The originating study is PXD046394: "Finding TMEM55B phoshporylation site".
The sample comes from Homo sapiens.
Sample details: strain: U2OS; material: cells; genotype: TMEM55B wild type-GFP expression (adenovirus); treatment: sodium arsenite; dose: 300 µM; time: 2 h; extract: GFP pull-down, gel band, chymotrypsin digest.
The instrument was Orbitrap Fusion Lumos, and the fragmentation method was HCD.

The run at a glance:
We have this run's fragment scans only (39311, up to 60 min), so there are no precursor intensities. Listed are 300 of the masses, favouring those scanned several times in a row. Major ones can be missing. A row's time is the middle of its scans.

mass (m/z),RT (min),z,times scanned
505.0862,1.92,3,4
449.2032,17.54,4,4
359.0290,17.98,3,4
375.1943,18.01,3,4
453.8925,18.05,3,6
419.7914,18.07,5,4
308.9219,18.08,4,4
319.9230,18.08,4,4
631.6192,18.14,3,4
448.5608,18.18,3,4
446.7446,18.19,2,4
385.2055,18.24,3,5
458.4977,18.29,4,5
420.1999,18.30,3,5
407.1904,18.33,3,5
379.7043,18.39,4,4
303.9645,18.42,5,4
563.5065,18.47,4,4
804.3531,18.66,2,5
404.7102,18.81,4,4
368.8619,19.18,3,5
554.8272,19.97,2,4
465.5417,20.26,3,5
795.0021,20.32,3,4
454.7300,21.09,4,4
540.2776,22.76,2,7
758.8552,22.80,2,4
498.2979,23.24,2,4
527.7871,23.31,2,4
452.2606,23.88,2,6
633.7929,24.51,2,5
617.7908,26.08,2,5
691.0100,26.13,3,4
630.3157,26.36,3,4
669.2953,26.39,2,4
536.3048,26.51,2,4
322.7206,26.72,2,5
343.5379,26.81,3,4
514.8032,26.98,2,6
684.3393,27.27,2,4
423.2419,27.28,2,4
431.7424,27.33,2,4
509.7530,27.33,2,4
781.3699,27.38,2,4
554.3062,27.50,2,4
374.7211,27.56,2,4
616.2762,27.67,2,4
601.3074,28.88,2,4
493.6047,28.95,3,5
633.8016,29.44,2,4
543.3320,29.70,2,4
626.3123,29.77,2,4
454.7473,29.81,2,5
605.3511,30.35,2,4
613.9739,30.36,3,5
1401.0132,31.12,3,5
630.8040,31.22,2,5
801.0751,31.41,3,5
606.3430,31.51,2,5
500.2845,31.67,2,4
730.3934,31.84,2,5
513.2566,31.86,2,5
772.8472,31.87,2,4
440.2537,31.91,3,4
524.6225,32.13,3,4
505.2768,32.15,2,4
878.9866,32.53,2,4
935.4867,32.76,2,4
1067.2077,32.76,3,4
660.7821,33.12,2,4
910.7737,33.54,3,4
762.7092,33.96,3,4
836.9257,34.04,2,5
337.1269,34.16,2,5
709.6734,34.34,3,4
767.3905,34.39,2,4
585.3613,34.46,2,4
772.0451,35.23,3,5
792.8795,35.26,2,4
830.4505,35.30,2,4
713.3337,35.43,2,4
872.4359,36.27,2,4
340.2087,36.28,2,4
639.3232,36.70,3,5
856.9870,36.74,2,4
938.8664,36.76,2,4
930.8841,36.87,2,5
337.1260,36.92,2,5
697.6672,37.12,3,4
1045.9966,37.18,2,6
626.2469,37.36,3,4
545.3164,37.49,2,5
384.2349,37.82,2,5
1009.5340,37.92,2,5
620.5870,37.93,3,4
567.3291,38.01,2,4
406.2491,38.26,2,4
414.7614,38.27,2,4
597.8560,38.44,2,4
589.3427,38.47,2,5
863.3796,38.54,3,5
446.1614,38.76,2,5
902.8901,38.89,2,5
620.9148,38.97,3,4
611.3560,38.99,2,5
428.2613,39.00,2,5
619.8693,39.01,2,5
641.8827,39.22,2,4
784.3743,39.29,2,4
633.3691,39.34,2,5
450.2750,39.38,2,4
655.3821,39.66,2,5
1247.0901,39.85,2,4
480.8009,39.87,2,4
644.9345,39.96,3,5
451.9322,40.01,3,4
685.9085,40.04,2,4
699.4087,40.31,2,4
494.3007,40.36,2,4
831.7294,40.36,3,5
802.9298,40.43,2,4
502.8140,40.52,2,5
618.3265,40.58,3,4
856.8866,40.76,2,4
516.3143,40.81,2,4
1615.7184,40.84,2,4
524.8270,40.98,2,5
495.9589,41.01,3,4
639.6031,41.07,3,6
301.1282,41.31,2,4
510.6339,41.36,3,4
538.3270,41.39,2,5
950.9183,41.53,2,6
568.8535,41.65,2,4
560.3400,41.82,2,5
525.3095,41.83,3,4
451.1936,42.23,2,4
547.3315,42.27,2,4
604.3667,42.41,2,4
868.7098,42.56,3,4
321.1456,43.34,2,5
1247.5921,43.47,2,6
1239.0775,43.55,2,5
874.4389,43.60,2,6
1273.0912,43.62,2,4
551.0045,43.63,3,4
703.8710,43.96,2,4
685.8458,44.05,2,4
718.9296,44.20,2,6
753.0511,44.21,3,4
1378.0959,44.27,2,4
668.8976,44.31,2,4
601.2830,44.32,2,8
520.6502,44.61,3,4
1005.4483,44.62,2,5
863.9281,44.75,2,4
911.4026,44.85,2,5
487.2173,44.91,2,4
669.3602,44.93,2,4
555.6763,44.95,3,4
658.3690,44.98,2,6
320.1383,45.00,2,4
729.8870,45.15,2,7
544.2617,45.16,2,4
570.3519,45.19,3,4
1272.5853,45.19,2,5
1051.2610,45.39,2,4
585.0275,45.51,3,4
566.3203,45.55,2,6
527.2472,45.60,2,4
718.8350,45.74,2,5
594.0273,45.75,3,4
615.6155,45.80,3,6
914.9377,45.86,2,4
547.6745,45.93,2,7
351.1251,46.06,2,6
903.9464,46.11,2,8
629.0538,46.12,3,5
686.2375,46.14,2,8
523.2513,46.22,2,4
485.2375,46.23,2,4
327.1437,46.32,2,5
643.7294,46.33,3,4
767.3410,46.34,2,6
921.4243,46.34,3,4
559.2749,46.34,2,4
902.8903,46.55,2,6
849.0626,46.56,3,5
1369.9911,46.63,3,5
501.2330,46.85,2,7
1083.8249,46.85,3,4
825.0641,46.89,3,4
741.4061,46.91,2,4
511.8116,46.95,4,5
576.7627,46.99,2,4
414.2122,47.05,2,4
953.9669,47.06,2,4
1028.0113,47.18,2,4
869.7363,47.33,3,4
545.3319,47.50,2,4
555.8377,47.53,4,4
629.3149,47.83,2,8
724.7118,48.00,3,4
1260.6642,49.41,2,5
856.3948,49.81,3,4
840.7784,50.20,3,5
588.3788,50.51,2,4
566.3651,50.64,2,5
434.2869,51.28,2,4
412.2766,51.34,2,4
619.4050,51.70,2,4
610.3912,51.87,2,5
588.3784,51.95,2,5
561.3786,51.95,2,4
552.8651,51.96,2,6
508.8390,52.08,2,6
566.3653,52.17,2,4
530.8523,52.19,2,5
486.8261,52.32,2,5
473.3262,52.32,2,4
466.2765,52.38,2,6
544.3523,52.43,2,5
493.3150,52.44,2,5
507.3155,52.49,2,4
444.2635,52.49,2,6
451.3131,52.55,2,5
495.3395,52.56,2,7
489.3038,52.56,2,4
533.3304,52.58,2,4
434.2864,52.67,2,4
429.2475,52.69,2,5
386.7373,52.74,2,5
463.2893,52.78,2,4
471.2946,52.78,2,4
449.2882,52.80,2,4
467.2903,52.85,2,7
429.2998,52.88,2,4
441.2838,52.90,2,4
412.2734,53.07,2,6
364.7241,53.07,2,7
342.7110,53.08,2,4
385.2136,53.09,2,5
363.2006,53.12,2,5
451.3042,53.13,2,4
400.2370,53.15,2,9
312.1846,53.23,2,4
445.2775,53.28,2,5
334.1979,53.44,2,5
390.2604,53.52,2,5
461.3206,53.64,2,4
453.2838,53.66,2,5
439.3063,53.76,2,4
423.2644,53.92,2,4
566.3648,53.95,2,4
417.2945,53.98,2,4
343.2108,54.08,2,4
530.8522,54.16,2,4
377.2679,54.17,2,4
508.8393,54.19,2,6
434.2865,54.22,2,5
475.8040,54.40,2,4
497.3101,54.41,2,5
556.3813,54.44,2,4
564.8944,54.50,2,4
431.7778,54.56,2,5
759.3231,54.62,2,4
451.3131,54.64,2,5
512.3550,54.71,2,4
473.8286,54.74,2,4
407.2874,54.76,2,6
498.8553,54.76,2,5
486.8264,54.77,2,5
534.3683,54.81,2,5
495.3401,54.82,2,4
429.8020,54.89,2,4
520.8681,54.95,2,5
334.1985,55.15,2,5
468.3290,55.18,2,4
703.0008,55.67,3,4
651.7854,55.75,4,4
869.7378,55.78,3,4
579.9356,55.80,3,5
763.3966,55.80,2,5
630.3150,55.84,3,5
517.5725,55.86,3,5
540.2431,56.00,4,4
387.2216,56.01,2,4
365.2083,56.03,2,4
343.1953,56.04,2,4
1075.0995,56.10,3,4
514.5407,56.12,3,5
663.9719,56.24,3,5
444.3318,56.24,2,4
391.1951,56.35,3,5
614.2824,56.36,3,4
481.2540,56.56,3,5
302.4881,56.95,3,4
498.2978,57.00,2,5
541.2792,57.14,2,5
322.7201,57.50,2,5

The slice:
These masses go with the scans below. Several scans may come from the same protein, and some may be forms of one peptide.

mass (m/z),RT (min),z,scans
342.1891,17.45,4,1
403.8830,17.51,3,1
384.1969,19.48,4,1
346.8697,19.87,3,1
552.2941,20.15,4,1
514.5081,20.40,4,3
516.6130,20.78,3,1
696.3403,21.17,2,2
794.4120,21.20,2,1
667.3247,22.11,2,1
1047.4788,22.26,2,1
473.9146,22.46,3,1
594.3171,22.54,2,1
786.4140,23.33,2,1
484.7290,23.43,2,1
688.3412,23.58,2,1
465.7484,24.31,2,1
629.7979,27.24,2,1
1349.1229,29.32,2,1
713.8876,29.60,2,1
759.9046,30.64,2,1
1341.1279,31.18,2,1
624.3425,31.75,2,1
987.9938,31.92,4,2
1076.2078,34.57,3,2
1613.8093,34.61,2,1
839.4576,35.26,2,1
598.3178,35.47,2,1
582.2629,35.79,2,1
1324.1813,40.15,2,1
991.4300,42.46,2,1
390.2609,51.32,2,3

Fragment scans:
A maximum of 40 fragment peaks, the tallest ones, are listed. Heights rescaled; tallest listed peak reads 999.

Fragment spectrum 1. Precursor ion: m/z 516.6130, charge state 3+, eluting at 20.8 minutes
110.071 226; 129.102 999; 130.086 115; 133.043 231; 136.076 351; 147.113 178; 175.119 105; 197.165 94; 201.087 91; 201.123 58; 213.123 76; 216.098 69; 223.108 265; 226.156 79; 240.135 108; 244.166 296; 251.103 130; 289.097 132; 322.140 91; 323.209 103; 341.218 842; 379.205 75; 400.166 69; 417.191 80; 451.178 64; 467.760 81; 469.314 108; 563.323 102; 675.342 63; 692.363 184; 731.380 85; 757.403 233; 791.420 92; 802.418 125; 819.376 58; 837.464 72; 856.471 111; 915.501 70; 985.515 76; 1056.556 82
Fragment assignments: 129.102 [y1-H2O] | 130.086 [y1-NH3] | 133.043 [C(cam) immonium] | 136.076 [Y immonium] | 147.113 [y1] | 201.087 [int(AE)] | 201.123 [int(LS)] | 223.108 [int(SY-CO)] | 226.156 [y2-H2O] | 244.166 [y2] | 251.103 [int(SY)] | 289.097 [int(C(cam)Q)] | 322.140 [int(SYA)] | 323.209 [y3-H2O] | 341.218 [y3] | 379.205 [y6++] | 417.191 [int(C(cam)QK)] | 469.314 [y4] | 563.323 [b5] | 675.342 [b6-NH3] | 692.363 [b6] | 757.403 [y6] | 856.471 [y7] | 985.515 [y8] | 1056.556 [y9]
Peptide call: KLSYAEVC(cam)QKPPK, almost certain

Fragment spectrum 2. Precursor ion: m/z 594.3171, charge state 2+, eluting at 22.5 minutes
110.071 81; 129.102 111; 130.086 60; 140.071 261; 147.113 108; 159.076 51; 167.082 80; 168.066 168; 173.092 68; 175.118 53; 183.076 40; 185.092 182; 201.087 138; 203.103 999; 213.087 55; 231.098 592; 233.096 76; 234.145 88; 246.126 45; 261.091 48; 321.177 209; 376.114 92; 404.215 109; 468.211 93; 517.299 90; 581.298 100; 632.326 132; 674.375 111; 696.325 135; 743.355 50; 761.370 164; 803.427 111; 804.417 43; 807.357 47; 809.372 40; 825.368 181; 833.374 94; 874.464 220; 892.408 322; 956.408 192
Fragment assignments: 129.102 [y1-H2O] | 130.086 [y1-NH3] | 147.113 [y1] | 173.092 [a2] | 183.076 [b2-H2O] | 201.087 [b2] | 803.427 [y6] | 874.464 [y7]
Peptide call: EAIAELEREK, highly likely
Likely co-fragmented peptide: TEMEDLM(ox)SSK (2+, m/z 593.75): 231.098 [b2] | 234.145 [y2] | 321.177 [y3] | 468.211 [y4] | 581.298 [y5] | 696.325 [y6] | 825.368 [y7] | 956.408 [y8]

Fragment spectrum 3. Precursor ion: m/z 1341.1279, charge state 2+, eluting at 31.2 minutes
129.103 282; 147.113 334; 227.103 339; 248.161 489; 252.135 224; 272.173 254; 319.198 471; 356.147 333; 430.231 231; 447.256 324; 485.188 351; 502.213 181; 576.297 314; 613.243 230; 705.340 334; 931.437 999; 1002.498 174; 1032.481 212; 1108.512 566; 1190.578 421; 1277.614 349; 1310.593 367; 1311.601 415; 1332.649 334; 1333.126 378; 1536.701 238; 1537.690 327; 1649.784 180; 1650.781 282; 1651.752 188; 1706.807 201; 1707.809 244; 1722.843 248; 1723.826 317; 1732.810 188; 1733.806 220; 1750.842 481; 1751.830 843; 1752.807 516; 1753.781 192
Fragment assignments: 129.103 [y1-H2O] | 147.113 [y1] | 227.103 [int(EP)] | 248.161 [y2] | 319.198 [y3] | 356.147 [int(PEE)] | 430.231 [y4-NH3] | 447.256 [y4] | 485.188 [int(PEEE)] | 576.297 [y5] | 613.243 [int(PEEEQ)] | 705.340 [y6] | 931.437 [y8] | 1032.481 [y9] | 1108.512 [b10] | 1310.593 [b12] | 1311.601 [b12 iso1] | 1536.701 [b14] | 1649.784 [b15] | 1650.781 [b15 iso1] | 1732.810 [b16-H2O] | 1733.806 [b16-NH3] | 1750.842 [b16] | 1751.830 [b16 iso1]
Peptide call: (ac)-MEPATAPRPDMAPELTPEEEQATK, highly likely

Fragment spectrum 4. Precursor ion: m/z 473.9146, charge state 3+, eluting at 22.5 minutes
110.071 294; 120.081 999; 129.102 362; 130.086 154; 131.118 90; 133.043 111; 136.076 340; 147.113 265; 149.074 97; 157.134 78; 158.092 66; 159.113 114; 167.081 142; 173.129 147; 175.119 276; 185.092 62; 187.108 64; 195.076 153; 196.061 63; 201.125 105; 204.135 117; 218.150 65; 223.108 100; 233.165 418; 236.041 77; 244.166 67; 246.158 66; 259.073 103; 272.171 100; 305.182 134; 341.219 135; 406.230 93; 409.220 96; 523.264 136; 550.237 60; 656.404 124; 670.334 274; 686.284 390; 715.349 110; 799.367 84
Against scan 1, the neutral mass is about 128.10 Da lighter. Shared peaks include that scan's y1, y2 and y3.
Fragment assignments: 129.102 [y1-H2O] | 130.086 [y1-NH3] | 133.043 [C(cam) immonium] | 136.076 [Y immonium] | 147.113 [y1] | 173.129 [a2] | 201.125 [b2] | 244.166 [y2] | 341.219 [y3]
Peptide call: LSYAEVC(cam)QKPPK, highly likely

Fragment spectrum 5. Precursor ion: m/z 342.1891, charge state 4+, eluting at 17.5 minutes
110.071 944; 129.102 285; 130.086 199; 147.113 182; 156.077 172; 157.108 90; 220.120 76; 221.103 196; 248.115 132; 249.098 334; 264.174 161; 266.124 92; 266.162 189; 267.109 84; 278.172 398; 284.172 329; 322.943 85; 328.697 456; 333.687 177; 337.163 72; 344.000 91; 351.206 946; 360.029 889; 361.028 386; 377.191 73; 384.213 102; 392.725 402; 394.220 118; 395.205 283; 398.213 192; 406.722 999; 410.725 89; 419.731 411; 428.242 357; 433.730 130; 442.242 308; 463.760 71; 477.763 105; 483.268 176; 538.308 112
Fragment assignments: 110.071 [H immonium] | 129.102 [y1-H2O] | 130.086 [y1-NH3] | 147.113 [y1] | 157.108 [b2++] | 266.124 [int(QH)] | 266.162 [y2-H2O] | 278.172 [b4++] | 284.172 [y2] | 333.687 [b5-H2O++] | 337.163 [int(AQH)] | 394.220 [y3-H2O] | 395.205 [y3-NH3] | 398.213 [b6-NH3++] | 406.722 [b6++] | 433.730 [b7-NH3++] | 442.242 [b7++] | 477.763 [b8++] | 483.268 [y4] | 538.308 [b4-NH3]
Peptide call: RRLEEQAAQHK, almost certain

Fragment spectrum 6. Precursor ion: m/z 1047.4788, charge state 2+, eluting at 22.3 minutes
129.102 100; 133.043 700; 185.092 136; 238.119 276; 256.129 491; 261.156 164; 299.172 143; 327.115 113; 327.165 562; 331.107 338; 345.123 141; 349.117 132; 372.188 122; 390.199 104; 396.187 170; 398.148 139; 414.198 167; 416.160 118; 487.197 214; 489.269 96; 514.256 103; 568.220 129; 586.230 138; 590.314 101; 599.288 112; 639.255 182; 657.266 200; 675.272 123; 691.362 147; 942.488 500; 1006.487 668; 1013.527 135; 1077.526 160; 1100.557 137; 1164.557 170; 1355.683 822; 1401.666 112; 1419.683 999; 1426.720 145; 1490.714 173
Fragment assignments: 129.102 [y1-H2O] | 133.043 [C(cam) immonium] | 185.092 [int(PS)] | 238.119 [int(PSA-H2O)] | 256.129 [int(PSA)] | 261.156 [y2] | 327.115 [int(C(cam)PS-H2O)] | 327.165 [int(PSAA)] | 331.107 [b3-H2O] | 345.123 [int(C(cam)PS)] | 349.117 [b3] | 372.188 [y3-H2O] | 390.199 [y3] | 414.198 [int(PSASA)] | 416.160 [int(C(cam)PSA)] | 489.269 [y4] | 586.230 [b6-H2O] | 590.314 [y5] | 657.266 [b7-H2O] | 675.272 [b7] | 691.362 [y6] | 942.488 [y9-CH4SO] | 1006.487 [y9] | 1013.527 [y10-CH4SO] | 1077.526 [y10] | 1100.557 [y11-CH4SO] | 1164.557 [y11] | 1355.683 [y14-CH4SO] | 1401.666 [y14-H2O] | 1419.683 [y14] | 1426.720 [y15-CH4SO] | 1490.714 [y15]
Peptide call: STC(cam)PSAAPSASAPAM(ox)TTVENK, almost certain

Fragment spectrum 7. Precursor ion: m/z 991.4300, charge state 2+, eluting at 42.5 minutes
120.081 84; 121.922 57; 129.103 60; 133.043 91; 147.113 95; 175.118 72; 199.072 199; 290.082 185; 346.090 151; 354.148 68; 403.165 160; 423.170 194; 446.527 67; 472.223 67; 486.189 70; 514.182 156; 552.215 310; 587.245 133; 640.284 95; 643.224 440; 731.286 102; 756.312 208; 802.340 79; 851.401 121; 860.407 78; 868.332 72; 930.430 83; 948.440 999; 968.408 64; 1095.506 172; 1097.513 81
Fragment assignments: 120.081 [F immonium] | 129.103 [y1-H2O] | 133.043 [C(cam) immonium] | 147.113 [y1] | 290.082 [int(C(cam)E)] | 354.148 [b3] | 403.165 [int(LC(cam)E)] | 472.223 [int(PPNY)] | 514.182 [b4] | 587.245 [int(PPNYD)] | 640.284 [y5] | 643.224 [b5] | 756.312 [b6] | 851.401 [y7] | 930.430 [y8-H2O] | 948.440 [y8] | 1095.506 [y9]
Peptide call: C(pyrocam)PLC(cam)ELMFPPNYDQSK, more likely than not

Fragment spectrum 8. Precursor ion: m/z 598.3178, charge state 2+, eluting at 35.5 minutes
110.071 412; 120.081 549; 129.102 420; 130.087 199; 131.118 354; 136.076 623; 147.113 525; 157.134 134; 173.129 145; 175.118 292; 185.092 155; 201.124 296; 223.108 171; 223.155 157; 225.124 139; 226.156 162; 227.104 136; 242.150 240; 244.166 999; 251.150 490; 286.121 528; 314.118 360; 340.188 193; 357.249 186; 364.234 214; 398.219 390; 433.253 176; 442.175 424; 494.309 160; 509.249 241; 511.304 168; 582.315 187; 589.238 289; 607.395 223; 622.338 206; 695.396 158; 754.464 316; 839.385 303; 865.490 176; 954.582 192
Fragment assignments: 110.071 [H immonium] | 120.081 [F immonium] | 129.102 [y1-H2O] | 130.087 [y1-NH3] | 147.113 [y1] | 223.155 [int(LH-CO)] | 226.156 [y2-H2O] | 242.150 [int(IQ)] | 244.166 [y2] | 251.150 [int(LH)] | 286.121 [a3] | 314.118 [b3] | 357.249 [y3] | 364.234 [int(LHL)] | 398.219 [int(FLH)] | 433.253 [y7-NH3++] | 442.175 [b4] | 494.309 [y4] | 511.304 [int(FLHL)] | 589.238 [b5] | 607.395 [y5] | 754.464 [y6] | 839.385 [b7] | 865.490 [y7-NH3]
Peptide call: C(pyrocam)GIQFLHLPK, more likely than not

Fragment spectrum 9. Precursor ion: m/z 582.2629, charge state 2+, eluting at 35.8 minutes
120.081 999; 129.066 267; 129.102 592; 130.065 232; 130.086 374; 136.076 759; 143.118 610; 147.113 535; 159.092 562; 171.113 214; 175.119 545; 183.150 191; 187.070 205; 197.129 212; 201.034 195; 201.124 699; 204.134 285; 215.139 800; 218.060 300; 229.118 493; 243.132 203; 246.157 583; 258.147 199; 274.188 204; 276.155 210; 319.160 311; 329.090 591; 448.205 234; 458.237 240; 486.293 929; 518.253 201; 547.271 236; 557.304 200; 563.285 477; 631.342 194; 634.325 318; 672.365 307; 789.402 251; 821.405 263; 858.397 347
Fragment assignments: 129.102 [y1-H2O] | 130.086 [y1-NH3] | 136.076 [Y immonium] | 147.113 [y1] | 159.092 [W immonium] | 201.034 [b2] | 258.147 [y2-H2O] | 276.155 [y2] | 329.090 [b3] | 486.293 [y4] | 672.365 [y5]
Peptide call: C(pyrocam)GQYWPLEK, more likely than not

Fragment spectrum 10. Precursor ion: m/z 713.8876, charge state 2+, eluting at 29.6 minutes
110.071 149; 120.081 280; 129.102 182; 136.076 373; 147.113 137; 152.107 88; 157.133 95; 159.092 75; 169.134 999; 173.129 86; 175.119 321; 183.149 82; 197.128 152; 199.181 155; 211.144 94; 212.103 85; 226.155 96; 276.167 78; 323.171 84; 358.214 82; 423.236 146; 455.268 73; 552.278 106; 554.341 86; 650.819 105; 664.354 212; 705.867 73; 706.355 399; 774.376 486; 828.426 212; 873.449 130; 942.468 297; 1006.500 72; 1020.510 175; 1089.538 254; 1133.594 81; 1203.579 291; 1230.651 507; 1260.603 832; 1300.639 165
Fragment assignments: 120.081 [F immonium] | 169.134 [a2] | 175.119 [y1] | 183.149 [int(PL-CO)] | 197.128 [b2] | 211.144 [int(PL)] | 276.167 [b3-H2O] | 358.214 [int(PLF)] | 455.268 [int(PPLF)] | 664.354 [y12++] | 774.376 [y7] | 873.449 [y8] | 1020.510 [y9] | 1133.594 [y10] | 1230.651 [y11]
Peptide call: VPPLFVPQGTSER, almost certain

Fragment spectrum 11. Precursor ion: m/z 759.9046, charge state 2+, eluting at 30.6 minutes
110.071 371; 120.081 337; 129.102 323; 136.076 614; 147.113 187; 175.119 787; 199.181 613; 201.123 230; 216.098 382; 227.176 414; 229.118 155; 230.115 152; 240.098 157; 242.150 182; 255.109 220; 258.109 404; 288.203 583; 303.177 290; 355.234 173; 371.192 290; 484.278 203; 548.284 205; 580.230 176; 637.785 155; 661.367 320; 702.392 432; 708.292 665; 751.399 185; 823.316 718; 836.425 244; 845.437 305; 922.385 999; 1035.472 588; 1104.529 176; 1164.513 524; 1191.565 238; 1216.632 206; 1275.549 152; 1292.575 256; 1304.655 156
Fragment assignments: 120.081 [F immonium] | 175.119 [y1] | 255.109 [b2-NH3] | 303.177 [y2] | 702.392 [y12++] | 751.399 [precursor-NH3++] | 836.425 [y7] | 1216.632 [b11]
Peptide call: DRLNALGFSLEQR, highly likely
Likely co-fragmented peptide: SQLSC(cam)VVVDDIER (2+, m/z 760.38): 216.098 [b2] | 845.437 [y7] | 1104.529 [y9] | 1191.565 [y10] | 1304.655 [y11]

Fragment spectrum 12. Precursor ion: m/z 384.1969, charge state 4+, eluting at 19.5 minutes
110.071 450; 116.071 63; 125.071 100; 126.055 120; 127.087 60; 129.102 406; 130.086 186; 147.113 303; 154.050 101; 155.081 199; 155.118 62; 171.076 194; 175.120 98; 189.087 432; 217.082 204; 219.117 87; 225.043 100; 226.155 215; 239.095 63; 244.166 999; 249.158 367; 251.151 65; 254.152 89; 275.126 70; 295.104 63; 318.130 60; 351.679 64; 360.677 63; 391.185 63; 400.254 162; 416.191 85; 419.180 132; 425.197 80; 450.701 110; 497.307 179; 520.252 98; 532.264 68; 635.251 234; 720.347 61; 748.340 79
Fragment assignments: 110.071 [H immonium] | 127.087 [int(PG-CO)] | 129.102 [y1-H2O] | 130.086 [y1-NH3] | 147.113 [y1] | 155.081 [int(PG)] | 189.087 [a2] | 217.082 [b2] | 226.155 [y2-H2O] | 244.166 [y2] | 249.158 [y5++] | 251.151 [int(HI)] | 254.152 [int(PGV)] | 275.126 [int(HH)] | 318.130 [b6++] | 400.254 [y4] | 416.191 [b8-H2O++] | 419.180 [int(GSHH)] | 425.197 [b8++] | 497.307 [y5] | 635.251 [b6] | 720.347 [a7] | 748.340 [b7]
Peptide call: SEGSHHITSTPGVPK, almost certain

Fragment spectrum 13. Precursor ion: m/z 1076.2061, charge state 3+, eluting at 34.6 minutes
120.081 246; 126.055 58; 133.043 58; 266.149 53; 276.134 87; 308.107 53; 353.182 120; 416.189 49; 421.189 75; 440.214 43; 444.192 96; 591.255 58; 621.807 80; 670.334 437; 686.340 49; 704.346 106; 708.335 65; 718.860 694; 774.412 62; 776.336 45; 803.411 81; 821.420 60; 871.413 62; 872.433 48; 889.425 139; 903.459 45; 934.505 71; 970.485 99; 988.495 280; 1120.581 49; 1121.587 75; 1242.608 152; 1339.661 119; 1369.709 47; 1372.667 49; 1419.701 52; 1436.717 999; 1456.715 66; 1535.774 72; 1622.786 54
Fragment assignments: 120.081 [F immonium] | 133.043 [C(cam) immonium] | 308.107 [int(C(cam)F)] | 421.189 [int(C(cam)FL)] | 444.192 [int(PSVC(cam))] | 621.807 [y11++] | 670.334 [y12++] | 686.340 [y6-NH3] | 704.346 [int(PSVC(cam)FL)] | 718.860 [y13++] | 774.412 [y7] | 871.413 [b10-H2O] | 889.425 [b10] | 903.459 [y8] | 970.485 [b11-H2O] | 988.495 [b11] | 1242.608 [y11] | 1339.661 [y12] | 1436.717 [y13] | 1535.774 [y14]
Peptide call: VLSSSGSEAAVPSVC(cam)FLVPPPNQEAQEAVTR, highly likely
Likely co-fragmented peptide: ITENASDADLWLLNSC(cam)TVK (2+, m/z 1075.53): 708.335 [y6] | 821.420 [y7] | 934.505 [y8] | 1120.581 [y9]

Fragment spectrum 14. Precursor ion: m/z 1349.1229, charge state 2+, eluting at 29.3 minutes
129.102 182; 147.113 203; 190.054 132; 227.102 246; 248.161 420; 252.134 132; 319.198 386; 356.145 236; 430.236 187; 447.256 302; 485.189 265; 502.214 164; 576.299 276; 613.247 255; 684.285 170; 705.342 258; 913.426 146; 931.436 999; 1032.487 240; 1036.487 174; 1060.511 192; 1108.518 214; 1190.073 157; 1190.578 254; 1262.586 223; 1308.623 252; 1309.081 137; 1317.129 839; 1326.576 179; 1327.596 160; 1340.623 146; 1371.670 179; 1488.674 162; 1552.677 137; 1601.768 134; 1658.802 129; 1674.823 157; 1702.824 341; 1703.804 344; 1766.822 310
Relative to scan 3, the neutral mass is about 15.99 Da heavier. Recurring here: scan 3's y1, y2, y3, y4, y5, y6, y8 and y9. Moved by the same mass: that scan's b12 to 1326.576, b14 to 1552.677, b16 to 1766.822.
Fragment assignments: 129.102 [y1-H2O] | 147.113 [y1] | 227.102 [int(EP)] | 248.161 [y2] | 319.198 [y3] | 356.145 [int(PEE)] | 447.256 [y4] | 485.189 [int(PEEE)] | 576.299 [y5] | 613.247 [int(PEEEQ)] | 684.285 [int(PEEEQA)] | 705.342 [y6] | 913.426 [y8-H2O] | 931.436 [y8] | 1032.487 [y9] | 1108.518 [b10] | 1262.586 [y23++] | 1317.129 [precursor-CH4SO++] | 1326.576 [b12] | 1340.623 [precursor-NH3++] | 1371.670 [y12] | 1488.674 [b14-CH4SO] | 1552.677 [b14] | 1601.768 [b15-CH4SO] | 1766.822 [b16]
Peptide call: (ac)-MEPATAPRPDM(ox)APELTPEEEQATK, more likely than not / (ac)-M(ox)EPATAPRPDMAPELTPEEEQATK, less likely
These differ only in where the modification sits.

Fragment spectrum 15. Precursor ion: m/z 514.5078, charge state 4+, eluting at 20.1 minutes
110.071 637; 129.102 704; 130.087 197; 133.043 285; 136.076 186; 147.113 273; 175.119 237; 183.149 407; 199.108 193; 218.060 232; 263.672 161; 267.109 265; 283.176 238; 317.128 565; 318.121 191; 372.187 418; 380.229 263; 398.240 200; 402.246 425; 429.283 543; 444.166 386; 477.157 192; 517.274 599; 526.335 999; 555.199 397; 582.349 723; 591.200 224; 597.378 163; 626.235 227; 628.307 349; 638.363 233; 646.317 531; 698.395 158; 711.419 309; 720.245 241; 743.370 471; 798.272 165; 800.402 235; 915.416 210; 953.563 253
Fragment assignments: 175.119 [y1] | 372.187 [y7++] | 628.307 [b10++] | 743.370 [y7] | 800.402 [y8]
Peptide call: KRDQEQVELEGESSAPPR, about even / QEPTNSQIDKSDFITFGK, less likely
More than one sequence is compatible with the scan.

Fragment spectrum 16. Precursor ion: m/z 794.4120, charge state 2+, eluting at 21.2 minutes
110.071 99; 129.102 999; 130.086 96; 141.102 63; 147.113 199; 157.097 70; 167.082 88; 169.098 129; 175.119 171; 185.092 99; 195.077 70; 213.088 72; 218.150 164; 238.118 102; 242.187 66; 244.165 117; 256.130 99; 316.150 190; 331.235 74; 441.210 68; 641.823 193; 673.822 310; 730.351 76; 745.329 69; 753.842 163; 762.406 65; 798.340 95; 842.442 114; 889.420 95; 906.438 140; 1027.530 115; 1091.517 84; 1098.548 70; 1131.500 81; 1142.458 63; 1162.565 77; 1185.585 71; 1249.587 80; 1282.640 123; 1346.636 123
Fragment assignments: 129.102 [y1-H2O] | 130.086 [y1-NH3] | 147.113 [y1] | 218.150 [y2] | 238.118 [int(PSA-H2O)] | 242.187 [b2] | 256.130 [int(PSA)] | 331.235 [y3] | 441.210 [int(PSAGQ)] | 641.823 [y14-CH4SO++] | 673.822 [y14++] | 842.442 [y9-CH4SO] | 906.438 [y9] | 1091.517 [y11] | 1162.565 [y12] | 1185.585 [y13-CH4SO] | 1249.587 [y13] | 1282.640 [y14-CH4SO] | 1346.636 [y14]
Peptide call: KLPSAGQGANDM(ox)ALAK, almost certain

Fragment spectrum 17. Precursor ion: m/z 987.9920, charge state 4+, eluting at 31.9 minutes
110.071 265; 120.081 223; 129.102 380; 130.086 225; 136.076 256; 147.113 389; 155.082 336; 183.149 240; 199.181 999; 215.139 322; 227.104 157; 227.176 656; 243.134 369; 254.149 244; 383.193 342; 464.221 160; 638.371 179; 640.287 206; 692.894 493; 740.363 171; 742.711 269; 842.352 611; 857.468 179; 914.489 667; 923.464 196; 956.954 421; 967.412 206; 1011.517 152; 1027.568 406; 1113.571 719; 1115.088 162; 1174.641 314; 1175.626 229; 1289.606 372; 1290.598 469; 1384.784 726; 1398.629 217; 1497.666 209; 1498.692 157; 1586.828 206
Fragment assignments: 110.071 [H immonium] | 120.081 [F immonium] | 129.102 [y1-H2O] | 130.086 [y1-NH3] | 147.113 [y1] | 155.082 [int(PG)] | 199.181 [a2] | 215.139 [int(LT)] | 227.176 [b2] | 254.149 [int(VPG)] | 383.193 [int(EVPG)] | 692.894 [y13++] | 742.711 [y21+++] | 857.468 [y8] | 914.489 [y9] | 1011.517 [b9] | 1027.568 [y10] | 1113.571 [y21++] | 1174.641 [y11] | 1384.784 [y13] | 1586.828 [y15]
Peptide call: LLTTSTEQHPNLC(cam)EVPGVEEQSDPLFIGGPRPTMAK, highly likely

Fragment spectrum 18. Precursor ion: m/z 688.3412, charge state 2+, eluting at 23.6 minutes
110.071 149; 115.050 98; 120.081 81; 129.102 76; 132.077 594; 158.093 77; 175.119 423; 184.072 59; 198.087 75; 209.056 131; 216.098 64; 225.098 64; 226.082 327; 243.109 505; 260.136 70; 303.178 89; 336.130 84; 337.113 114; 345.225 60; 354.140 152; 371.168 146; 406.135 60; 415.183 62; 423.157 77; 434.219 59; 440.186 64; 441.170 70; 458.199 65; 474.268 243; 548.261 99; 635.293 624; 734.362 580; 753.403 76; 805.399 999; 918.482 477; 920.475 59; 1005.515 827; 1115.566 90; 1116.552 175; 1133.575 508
Fragment assignments: 158.093 [y1-NH3] | 175.119 [y1] | 198.087 [int(QS-H2O)] | 216.098 [int(QS)] | 225.098 [b2-H2O] | 226.082 [b2-NH3] | 243.109 [b2] | 303.178 [y3] | 354.140 [b3-NH3] | 371.168 [b3] | 434.219 [y4] | 440.186 [b4-H2O] | 441.170 [b4-NH3] | 458.199 [b4] | 548.261 [y5] | 635.293 [y6] | 734.362 [y7] | 805.399 [y8] | 918.482 [y9] | 1005.515 [y10] | 1115.566 [y11-H2O] | 1116.552 [y11-NH3] | 1133.575 [y11]
Peptide call: NQQSLAVSNMGAR, almost certain

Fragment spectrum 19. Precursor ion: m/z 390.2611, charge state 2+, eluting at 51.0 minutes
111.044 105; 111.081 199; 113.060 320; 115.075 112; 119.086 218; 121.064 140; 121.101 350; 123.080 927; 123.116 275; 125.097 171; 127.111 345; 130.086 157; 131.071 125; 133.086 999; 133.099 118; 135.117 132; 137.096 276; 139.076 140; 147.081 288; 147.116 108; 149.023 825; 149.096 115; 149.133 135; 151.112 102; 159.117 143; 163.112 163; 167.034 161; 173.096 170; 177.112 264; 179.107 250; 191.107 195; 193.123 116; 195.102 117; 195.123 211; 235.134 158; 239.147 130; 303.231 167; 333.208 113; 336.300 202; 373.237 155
Fragment assignments: nothing assigned
Peptide call: not identified

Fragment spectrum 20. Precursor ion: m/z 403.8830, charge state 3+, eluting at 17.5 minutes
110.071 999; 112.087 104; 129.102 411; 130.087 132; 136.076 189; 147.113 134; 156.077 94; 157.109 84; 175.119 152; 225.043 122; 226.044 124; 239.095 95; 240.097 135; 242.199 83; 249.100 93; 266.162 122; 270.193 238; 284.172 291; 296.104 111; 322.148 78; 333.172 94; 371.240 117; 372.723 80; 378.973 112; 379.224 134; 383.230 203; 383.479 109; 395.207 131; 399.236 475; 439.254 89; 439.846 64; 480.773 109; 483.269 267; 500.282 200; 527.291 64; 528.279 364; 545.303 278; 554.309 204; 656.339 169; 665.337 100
Relative to scan 5, this peptide measures about 156.10 Da lighter. Shared peaks include that scan's y1, y2 and y4.
Fragment assignments: 110.071 [H immonium] | 112.087 [R-NH3 immonium] | 129.102 [y1-H2O] | 130.087 [y1-NH3] | 147.113 [y1] | 242.199 [a2] | 266.162 [y2-H2O] | 270.193 [b2] | 284.172 [y2] | 333.172 [y6-NH3++] | 371.240 [a3] | 395.207 [y3-NH3] | 399.236 [b3] | 483.269 [y4] | 500.282 [a4] | 528.279 [b4] | 554.309 [y5] | 656.339 [b5] | 665.337 [y6-NH3]
Peptide call: RLEEQAAQHK, almost certain

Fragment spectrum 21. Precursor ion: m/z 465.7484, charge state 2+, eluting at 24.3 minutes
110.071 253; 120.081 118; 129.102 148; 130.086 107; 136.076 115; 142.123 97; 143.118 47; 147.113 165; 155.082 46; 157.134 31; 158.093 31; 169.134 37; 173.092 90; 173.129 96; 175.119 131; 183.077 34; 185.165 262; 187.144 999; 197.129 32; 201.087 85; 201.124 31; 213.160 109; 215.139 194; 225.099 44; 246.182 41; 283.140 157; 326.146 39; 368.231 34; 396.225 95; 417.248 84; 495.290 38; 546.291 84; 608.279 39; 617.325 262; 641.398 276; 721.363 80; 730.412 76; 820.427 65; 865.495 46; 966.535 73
Compared with scan 2, this peptide measures about 257.14 Da lighter. The peaks in common include that scan's b2. Shifted by that mass: that scan's y6 to 546.291 (y4 here), y7 to 617.325 (y5 here).
Fragment assignments: 158.093 [y1-NH3] | 173.092 [a2] | 175.119 [y1] | 183.077 [b2-H2O] | 201.087 [b2] | 417.248 [y3] | 546.291 [y4] | 617.325 [y5] | 730.412 [y6]
Peptide call: EAIAELER, almost certain

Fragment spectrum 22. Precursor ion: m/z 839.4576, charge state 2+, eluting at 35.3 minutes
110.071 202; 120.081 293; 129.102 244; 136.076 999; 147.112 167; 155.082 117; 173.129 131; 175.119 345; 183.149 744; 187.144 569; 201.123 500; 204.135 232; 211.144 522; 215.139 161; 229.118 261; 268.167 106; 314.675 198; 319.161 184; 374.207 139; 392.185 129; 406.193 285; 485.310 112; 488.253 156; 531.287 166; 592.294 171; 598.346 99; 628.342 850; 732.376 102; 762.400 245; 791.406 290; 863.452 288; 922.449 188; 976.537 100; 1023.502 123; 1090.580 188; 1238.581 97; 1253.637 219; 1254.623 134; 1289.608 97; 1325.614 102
Fragment assignments: 129.102 [y1-H2O] | 136.076 [Y immonium] | 147.112 [y1] | 187.144 [a2] | 204.135 [y2] | 215.139 [b2] | 319.161 [y3] | 374.207 [int(PLY)] | 406.193 [y4] | 488.253 [int(PLYN)] | 592.294 [y6] | 762.400 [y8] | 863.452 [y9] | 976.537 [y10] | 1090.580 [y11] | 1253.637 [y12]
Peptide call: TIPLYNLTGLSVSN(deam)GK, almost certain

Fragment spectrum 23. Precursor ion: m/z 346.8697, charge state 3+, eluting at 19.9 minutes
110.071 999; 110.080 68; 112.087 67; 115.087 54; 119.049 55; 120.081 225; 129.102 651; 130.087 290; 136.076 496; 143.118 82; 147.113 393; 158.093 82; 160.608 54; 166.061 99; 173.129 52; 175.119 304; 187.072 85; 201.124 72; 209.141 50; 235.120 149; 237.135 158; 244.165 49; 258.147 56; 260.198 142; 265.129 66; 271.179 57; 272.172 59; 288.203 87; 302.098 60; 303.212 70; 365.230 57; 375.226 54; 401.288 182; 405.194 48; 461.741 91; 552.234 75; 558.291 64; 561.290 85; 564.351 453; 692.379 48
Fragment assignments: 110.071 [H immonium] | 129.102 [y1-H2O] | 130.087 [y1-NH3] | 147.113 [y1] | 260.198 [y2] | 302.098 [int(GED)] | 365.230 [b3] | 375.226 [y3] | 561.290 [y5]
Peptide call: KVHLGEDLK, almost certain

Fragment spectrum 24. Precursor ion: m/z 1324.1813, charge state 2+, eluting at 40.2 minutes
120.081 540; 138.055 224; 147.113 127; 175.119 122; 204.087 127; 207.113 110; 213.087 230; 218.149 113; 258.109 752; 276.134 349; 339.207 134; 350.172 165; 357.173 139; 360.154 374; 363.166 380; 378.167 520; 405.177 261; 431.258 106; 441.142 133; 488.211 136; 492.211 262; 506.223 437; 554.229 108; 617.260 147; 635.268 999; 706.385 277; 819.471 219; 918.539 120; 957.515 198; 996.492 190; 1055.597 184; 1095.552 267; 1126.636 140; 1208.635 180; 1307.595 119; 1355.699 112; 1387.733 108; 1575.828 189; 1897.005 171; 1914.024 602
Fragment assignments: 120.081 [F immonium] | 147.113 [y1] | 213.087 [b2-H2O] | 218.149 [y2] | 258.109 [int(QE)] | 276.134 [int(FQ)] | 350.172 [a3] | 357.173 [int(QEV)] | 360.154 [b3-H2O] | 363.166 [int(SFQ)] | 378.167 [b3] | 405.177 [int(FQE)] | 431.258 [y4] | 488.211 [b4-H2O] | 492.211 [int(SFQE)] | 506.223 [b4] | 617.260 [b5-H2O] | 635.268 [b5] | 706.385 [y6] | 819.471 [y7] | 918.539 [y8] | 957.515 [y17++] | 1055.597 [y9] | 1126.636 [y10] | 1387.733 [y12] | 1575.828 [y14] | 1897.005 [y17-NH3] | 1914.024 [y17]
Peptide call: (ac)-TSFQEVPLQTSNFAHVIFQNVAK, almost certain

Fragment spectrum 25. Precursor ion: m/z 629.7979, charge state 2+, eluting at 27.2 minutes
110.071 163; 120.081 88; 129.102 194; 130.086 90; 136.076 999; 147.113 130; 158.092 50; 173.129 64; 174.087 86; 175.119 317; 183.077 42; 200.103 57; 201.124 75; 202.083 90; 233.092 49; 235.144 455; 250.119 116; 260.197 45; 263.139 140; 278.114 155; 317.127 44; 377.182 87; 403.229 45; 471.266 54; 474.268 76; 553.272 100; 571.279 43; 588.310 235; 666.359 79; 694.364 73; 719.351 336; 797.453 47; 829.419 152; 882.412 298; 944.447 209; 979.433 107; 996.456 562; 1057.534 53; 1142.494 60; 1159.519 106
Fragment assignments: 136.076 [Y immonium] | 158.092 [y1-NH3] | 175.119 [y1] | 235.144 [a2] | 250.119 [int(YN-CO)] | 263.139 [b2] | 278.114 [int(YN)] | 317.127 [int(MNA)] | 377.182 [b3] | 403.229 [y3] | 474.268 [y4] | 571.279 [y5-NH3] | 588.310 [y5] | 719.351 [y6] | 882.412 [y7] | 979.433 [y8-NH3] | 996.456 [y8] | 1142.494 [y9-NH3] | 1159.519 [y9]
Peptide call: VYNYMNAVER, almost certain

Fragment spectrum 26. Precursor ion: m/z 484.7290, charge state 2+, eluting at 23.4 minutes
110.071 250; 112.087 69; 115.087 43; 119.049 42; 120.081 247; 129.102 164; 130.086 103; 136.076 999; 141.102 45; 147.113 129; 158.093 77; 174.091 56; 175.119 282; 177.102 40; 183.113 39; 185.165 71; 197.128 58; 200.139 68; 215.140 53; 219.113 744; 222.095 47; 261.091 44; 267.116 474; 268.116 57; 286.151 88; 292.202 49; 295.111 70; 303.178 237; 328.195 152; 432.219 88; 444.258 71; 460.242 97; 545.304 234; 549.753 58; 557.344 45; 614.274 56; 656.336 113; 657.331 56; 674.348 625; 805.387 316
Fragment assignments: 112.087 [R-NH3 immonium] | 136.076 [Y immonium] | 158.093 [y1-NH3] | 175.119 [y1] | 261.091 [int(ME)] | 267.116 [a2] | 286.151 [y2-NH3] | 295.111 [b2] | 303.178 [y2] | 432.219 [y3] | 545.304 [y4] | 656.336 [y5-H2O] | 674.348 [y5] | 805.387 [y6]
Peptide call: YMELEQR, almost certain

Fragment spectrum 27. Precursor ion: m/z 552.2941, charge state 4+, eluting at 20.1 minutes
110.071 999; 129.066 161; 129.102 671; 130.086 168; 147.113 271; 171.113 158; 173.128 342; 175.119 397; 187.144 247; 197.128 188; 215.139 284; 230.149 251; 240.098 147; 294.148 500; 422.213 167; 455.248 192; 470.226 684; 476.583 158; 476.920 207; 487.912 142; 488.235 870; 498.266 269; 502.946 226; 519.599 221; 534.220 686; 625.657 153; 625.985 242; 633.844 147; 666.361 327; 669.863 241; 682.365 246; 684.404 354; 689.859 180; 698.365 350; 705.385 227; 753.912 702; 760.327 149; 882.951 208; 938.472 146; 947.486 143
Fragment assignments: 110.071 [H immonium] | 129.102 [y1-H2O] | 130.086 [y1-NH3] | 147.113 [y1] | 187.144 [a2] | 197.128 [b2-H2O] | 215.139 [b2] | 502.946 [y13+++] | 669.863 [y11++] | 698.365 [y18+++] | 705.385 [y12++] | 753.912 [y13++] | 882.951 [y15++] | 938.472 [y16-NH3++]
Peptide call: LTVQEEPATTNREPSHIRK, highly likely

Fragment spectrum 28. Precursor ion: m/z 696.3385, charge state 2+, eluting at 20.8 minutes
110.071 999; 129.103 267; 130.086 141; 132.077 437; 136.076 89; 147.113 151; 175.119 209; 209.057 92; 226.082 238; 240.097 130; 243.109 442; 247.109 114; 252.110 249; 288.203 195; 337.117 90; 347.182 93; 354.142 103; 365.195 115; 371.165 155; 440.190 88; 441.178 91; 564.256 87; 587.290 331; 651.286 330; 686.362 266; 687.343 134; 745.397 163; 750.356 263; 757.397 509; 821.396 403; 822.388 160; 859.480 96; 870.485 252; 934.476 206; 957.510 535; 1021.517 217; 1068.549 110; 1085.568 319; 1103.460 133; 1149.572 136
Against scan 18, the neutral mass is about 15.99 Da heavier. The peaks in common include scan 18's b2, b3 and y1. Shifted by that mass: scan 18's y5 to 564.256, y6 to 651.286, y7 to 750.356, y8 to 821.396, y9 to 934.476.
Fragment assignments: 175.119 [y1] | 226.082 [b2-NH3] | 243.109 [b2] | 354.142 [b3-NH3] | 371.165 [b3] | 440.190 [b4-H2O] | 441.178 [b4-NH3] | 564.256 [y5] | 587.290 [y6-CH4SO] | 651.286 [y6] | 686.362 [y7-CH4SO] | 687.343 [precursor-H2O++] | 750.356 [y7] | 757.397 [y8-CH4SO] | 821.396 [y8] | 870.485 [y9-CH4SO] | 934.476 [y9] | 957.510 [y10-CH4SO] | 1021.517 [y10] | 1085.568 [y11-CH4SO] | 1149.572 [y11]
Peptide call: NQQSLAVSNM(ox)GAR, almost certain

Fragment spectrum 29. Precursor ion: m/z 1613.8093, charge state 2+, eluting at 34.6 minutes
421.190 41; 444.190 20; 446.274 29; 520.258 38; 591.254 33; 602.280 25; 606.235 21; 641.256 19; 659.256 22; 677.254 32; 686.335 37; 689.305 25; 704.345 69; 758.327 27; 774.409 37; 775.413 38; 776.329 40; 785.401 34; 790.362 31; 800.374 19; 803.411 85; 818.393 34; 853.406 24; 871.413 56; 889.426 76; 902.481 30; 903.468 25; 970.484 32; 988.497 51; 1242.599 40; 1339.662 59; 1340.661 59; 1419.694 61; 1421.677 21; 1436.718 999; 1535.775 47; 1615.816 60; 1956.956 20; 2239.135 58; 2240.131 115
Same neutral mass as scan 13, in a different charge state and at about the same time. Recurring here: that scan's b10, b11, y7, y8, y11, y12, y13 and y14.
Fragment assignments: 421.190 [int(C(cam)FL)] | 444.190 [int(PSVC(cam))] | 446.274 [y4] | 520.258 [int(VC(cam)FL)] | 704.345 [int(PSVC(cam)FL)] | 774.409 [y7] | 800.374 [b9-H2O] | 818.393 [b9] | 871.413 [b10-H2O] | 889.426 [b10] | 903.468 [y8] | 970.484 [b11-H2O] | 988.497 [b11] | 1242.599 [y11] | 1339.662 [y12] | 1340.661 [y12 iso1] | 1419.694 [y13-NH3] | 1436.718 [y13] | 1535.775 [y14] | 2239.135 [y20] | 2240.131 [y20 iso1]
Peptide call: VLSSSGSEAAVPSVC(cam)FLVPPPNQEAQEAVTR, highly likely

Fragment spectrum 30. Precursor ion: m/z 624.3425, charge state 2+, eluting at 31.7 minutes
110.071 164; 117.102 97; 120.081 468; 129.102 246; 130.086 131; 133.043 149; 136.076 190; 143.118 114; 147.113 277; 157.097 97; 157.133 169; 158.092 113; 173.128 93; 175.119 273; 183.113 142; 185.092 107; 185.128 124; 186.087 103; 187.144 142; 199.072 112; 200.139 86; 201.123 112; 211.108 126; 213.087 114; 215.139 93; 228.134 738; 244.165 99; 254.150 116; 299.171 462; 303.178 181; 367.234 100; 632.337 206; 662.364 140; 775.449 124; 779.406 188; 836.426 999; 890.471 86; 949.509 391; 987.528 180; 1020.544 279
Against scan 11, the neutral mass is about 271.12 Da lighter. Shared peaks include that scan's y1, y2 and y7.
Fragment assignments: 120.081 [F immonium] | 157.133 [int(AL-CO)] | 158.092 [y1-NH3] | 173.128 [int(SL-CO)] | 175.119 [y1] | 183.113 [int(SL-H2O)] | 185.128 [int(AL)] | 186.087 [int(NA)] | 200.139 [a2] | 201.123 [int(SL)] | 211.108 [b2-NH3] | 228.134 [b2] | 299.171 [b3] | 303.178 [y2] | 632.337 [y5] | 779.406 [y6] | 836.426 [y7] | 949.509 [y8] | 1020.544 [y9]
Peptide call: LNALGFSLEQR, almost certain

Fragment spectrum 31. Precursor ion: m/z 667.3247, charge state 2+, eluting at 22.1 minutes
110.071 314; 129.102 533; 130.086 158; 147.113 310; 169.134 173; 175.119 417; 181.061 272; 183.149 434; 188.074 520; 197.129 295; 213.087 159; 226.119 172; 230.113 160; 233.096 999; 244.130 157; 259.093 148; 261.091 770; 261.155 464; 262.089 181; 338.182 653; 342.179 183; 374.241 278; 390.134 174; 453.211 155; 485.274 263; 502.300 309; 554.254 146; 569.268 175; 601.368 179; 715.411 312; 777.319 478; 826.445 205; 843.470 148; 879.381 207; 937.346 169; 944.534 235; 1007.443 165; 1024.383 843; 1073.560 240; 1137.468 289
Fragment assignments: 129.102 [y1-H2O] | 130.086 [y1-NH3] | 147.113 [y1] | 230.113 [int(TQ)] | 233.096 [a2] | 244.130 [y2-NH3] | 259.093 [int(EE)] | 261.091 [b2] | 261.155 [y2] | 342.179 [int(QNV)] | 374.241 [y3] | 390.134 [b3] | 485.274 [y4-NH3] | 502.300 [y4] | 601.368 [y5] | 715.411 [y6] | 826.445 [y7-NH3] | 843.470 [y7] | 1073.560 [y9]
Peptide call: MEETQNVQLNK, almost certain

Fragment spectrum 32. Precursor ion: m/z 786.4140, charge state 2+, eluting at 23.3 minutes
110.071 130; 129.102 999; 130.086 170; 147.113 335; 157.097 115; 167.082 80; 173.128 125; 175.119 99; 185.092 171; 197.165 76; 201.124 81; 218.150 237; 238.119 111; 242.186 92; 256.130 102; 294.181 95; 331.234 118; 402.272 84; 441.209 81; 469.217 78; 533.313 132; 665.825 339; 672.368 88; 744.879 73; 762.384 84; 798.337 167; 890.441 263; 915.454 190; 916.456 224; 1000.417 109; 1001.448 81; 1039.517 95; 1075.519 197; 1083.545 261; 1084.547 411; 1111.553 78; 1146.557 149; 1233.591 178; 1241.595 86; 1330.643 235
Relative to scan 16, the neutral mass is about 16.00 Da lighter. Recurring here: scan 16's b2, y1, y2 and y3. Shifted by that mass: scan 16's y9 to 890.441, y11 to 1075.519, y12 to 1146.557, y13 to 1233.591, y14 to 1330.643.
Fragment assignments: 129.102 [y1-H2O] | 130.086 [y1-NH3] | 147.113 [y1] | 157.097 [int(PS-CO)] | 167.082 [int(PS-H2O)] | 185.092 [int(PS)] | 201.124 [y2-NH3] | 218.150 [y2] | 238.119 [int(PSA-H2O)] | 242.186 [b2] | 256.130 [int(PSA)] | 331.234 [y3] | 402.272 [y4] | 441.209 [int(PSAGQ)] | 533.313 [y5] | 665.825 [y14++] | 762.384 [y7] | 890.441 [y9] | 1039.517 [b11] | 1075.519 [y11] | 1146.557 [y12] | 1233.591 [y13] | 1241.595 [b13] | 1330.643 [y14]
Peptide call: KLPSAGQGANDMALAK, almost certain

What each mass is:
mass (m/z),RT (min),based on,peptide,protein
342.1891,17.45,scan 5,RRLEEQAAQHK,PLEC
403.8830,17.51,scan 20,RLEEQAAQHK,PLEC
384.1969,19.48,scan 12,SEGSHHITSTPGVPK,SIPA1L1
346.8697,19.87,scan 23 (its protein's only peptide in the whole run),KVHLGEDLK,MUL1 (rests on one peptide)
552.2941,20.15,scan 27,LTVQEEPATTNREPSHIRK,GSTCD
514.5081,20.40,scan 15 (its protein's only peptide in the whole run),KRDQEQVELEGESSAPPR (only a guess),"DDA1, if the peptide is right (rests on one peptide)"
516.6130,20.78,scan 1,KLSYAEVC(cam)QKPPK,LARP4
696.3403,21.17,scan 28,NQQSLAVSNM(ox)GAR,PTPN9
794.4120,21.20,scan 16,KLPSAGQGANDM(ox)ALAK,SPECC1L
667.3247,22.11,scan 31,MEETQNVQLNK,VPS37B
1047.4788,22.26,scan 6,STC(cam)PSAAPSASAPAM(ox)TTVENK,SPECC1L
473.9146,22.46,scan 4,LSYAEVC(cam)QKPPK,LARP4
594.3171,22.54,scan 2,EAIAELEREK,PLEC
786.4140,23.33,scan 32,KLPSAGQGANDMALAK,SPECC1L
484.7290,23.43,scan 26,YMELEQR,SPECC1L
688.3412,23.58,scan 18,NQQSLAVSNMGAR,PTPN9
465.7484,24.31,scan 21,EAIAELER,PLEC
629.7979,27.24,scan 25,VYNYMNAVER,SPECC1L
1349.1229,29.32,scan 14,(ac)-MEPATAPRPDM(ox)APELTPEEEQATK (site uncertain),PTPN9
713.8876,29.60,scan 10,VPPLFVPQGTSER,PARP12
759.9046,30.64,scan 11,DRLNALGFSLEQR,SPECC1L
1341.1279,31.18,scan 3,(ac)-MEPATAPRPDMAPELTPEEEQATK,PTPN9
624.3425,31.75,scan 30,LNALGFSLEQR,SPECC1L
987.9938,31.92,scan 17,LLTTSTEQHPNLC(cam)EVPGVEEQSDPLFIGGPRPTMAK,GSTCD
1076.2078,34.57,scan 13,VLSSSGSEAAVPSVC(cam)FLVPPPNQEAQEAVTR,PLEC
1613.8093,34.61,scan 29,VLSSSGSEAAVPSVC(cam)FLVPPPNQEAQEAVTR,PLEC
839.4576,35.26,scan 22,TIPLYNLTGLSVSN(deam)GK,MYO1D
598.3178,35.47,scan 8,C(pyrocam)GIQFLHLPK (uncertain),"GSTCD, if the peptide is right"
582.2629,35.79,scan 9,C(pyrocam)GQYWPLEK (uncertain),"PTPN9, if the peptide is right"
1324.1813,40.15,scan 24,(ac)-TSFQEVPLQTSNFAHVIFQNVAK,TAX1BP1
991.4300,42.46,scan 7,C(pyrocam)PLC(cam)ELMFPPNYDQSK (uncertain),"TAX1BP1, if the peptide is right"
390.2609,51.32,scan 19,unassigned,-

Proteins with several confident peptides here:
- Scans 1 and 4: 2 peptides of La-related protein 4 (LARP4, Q71RC2). These scans cover residues 616-628 of its 724 residues.
- Scans 2, 5, 13, 20, 21 and 29: 5 peptides of Plectin (PLEC, Q15149). These scans cover residues 978-1008, 2015-2025 and 2587-2596 of its 4684 residues.
- Scans 3, 14, 18 and 28: 2 peptides of Tyrosine-protein phosphatase non-receptor type 9 (PTPN9, P43378). These scans cover residues 1-24 and 489-501 of its 593 residues. Scan 9 may belong here too.
- Scans 6, 11, 16, 25, 26, 30 and 32: 6 peptides of Cytospin-A (SPECC1L, Q69YQ0). These scans cover residues 77-97, 137-152, 269-281, 488-494 and 807-816 of its 1117 residues.
- Scans 17 and 27: 2 peptides of Glutathione S-transferase C-terminal domain-containing protein (GSTCD, Q8NEC7). These scans cover residues 246-264 and 345-380 of its 633 residues. Scan 8 may belong here too.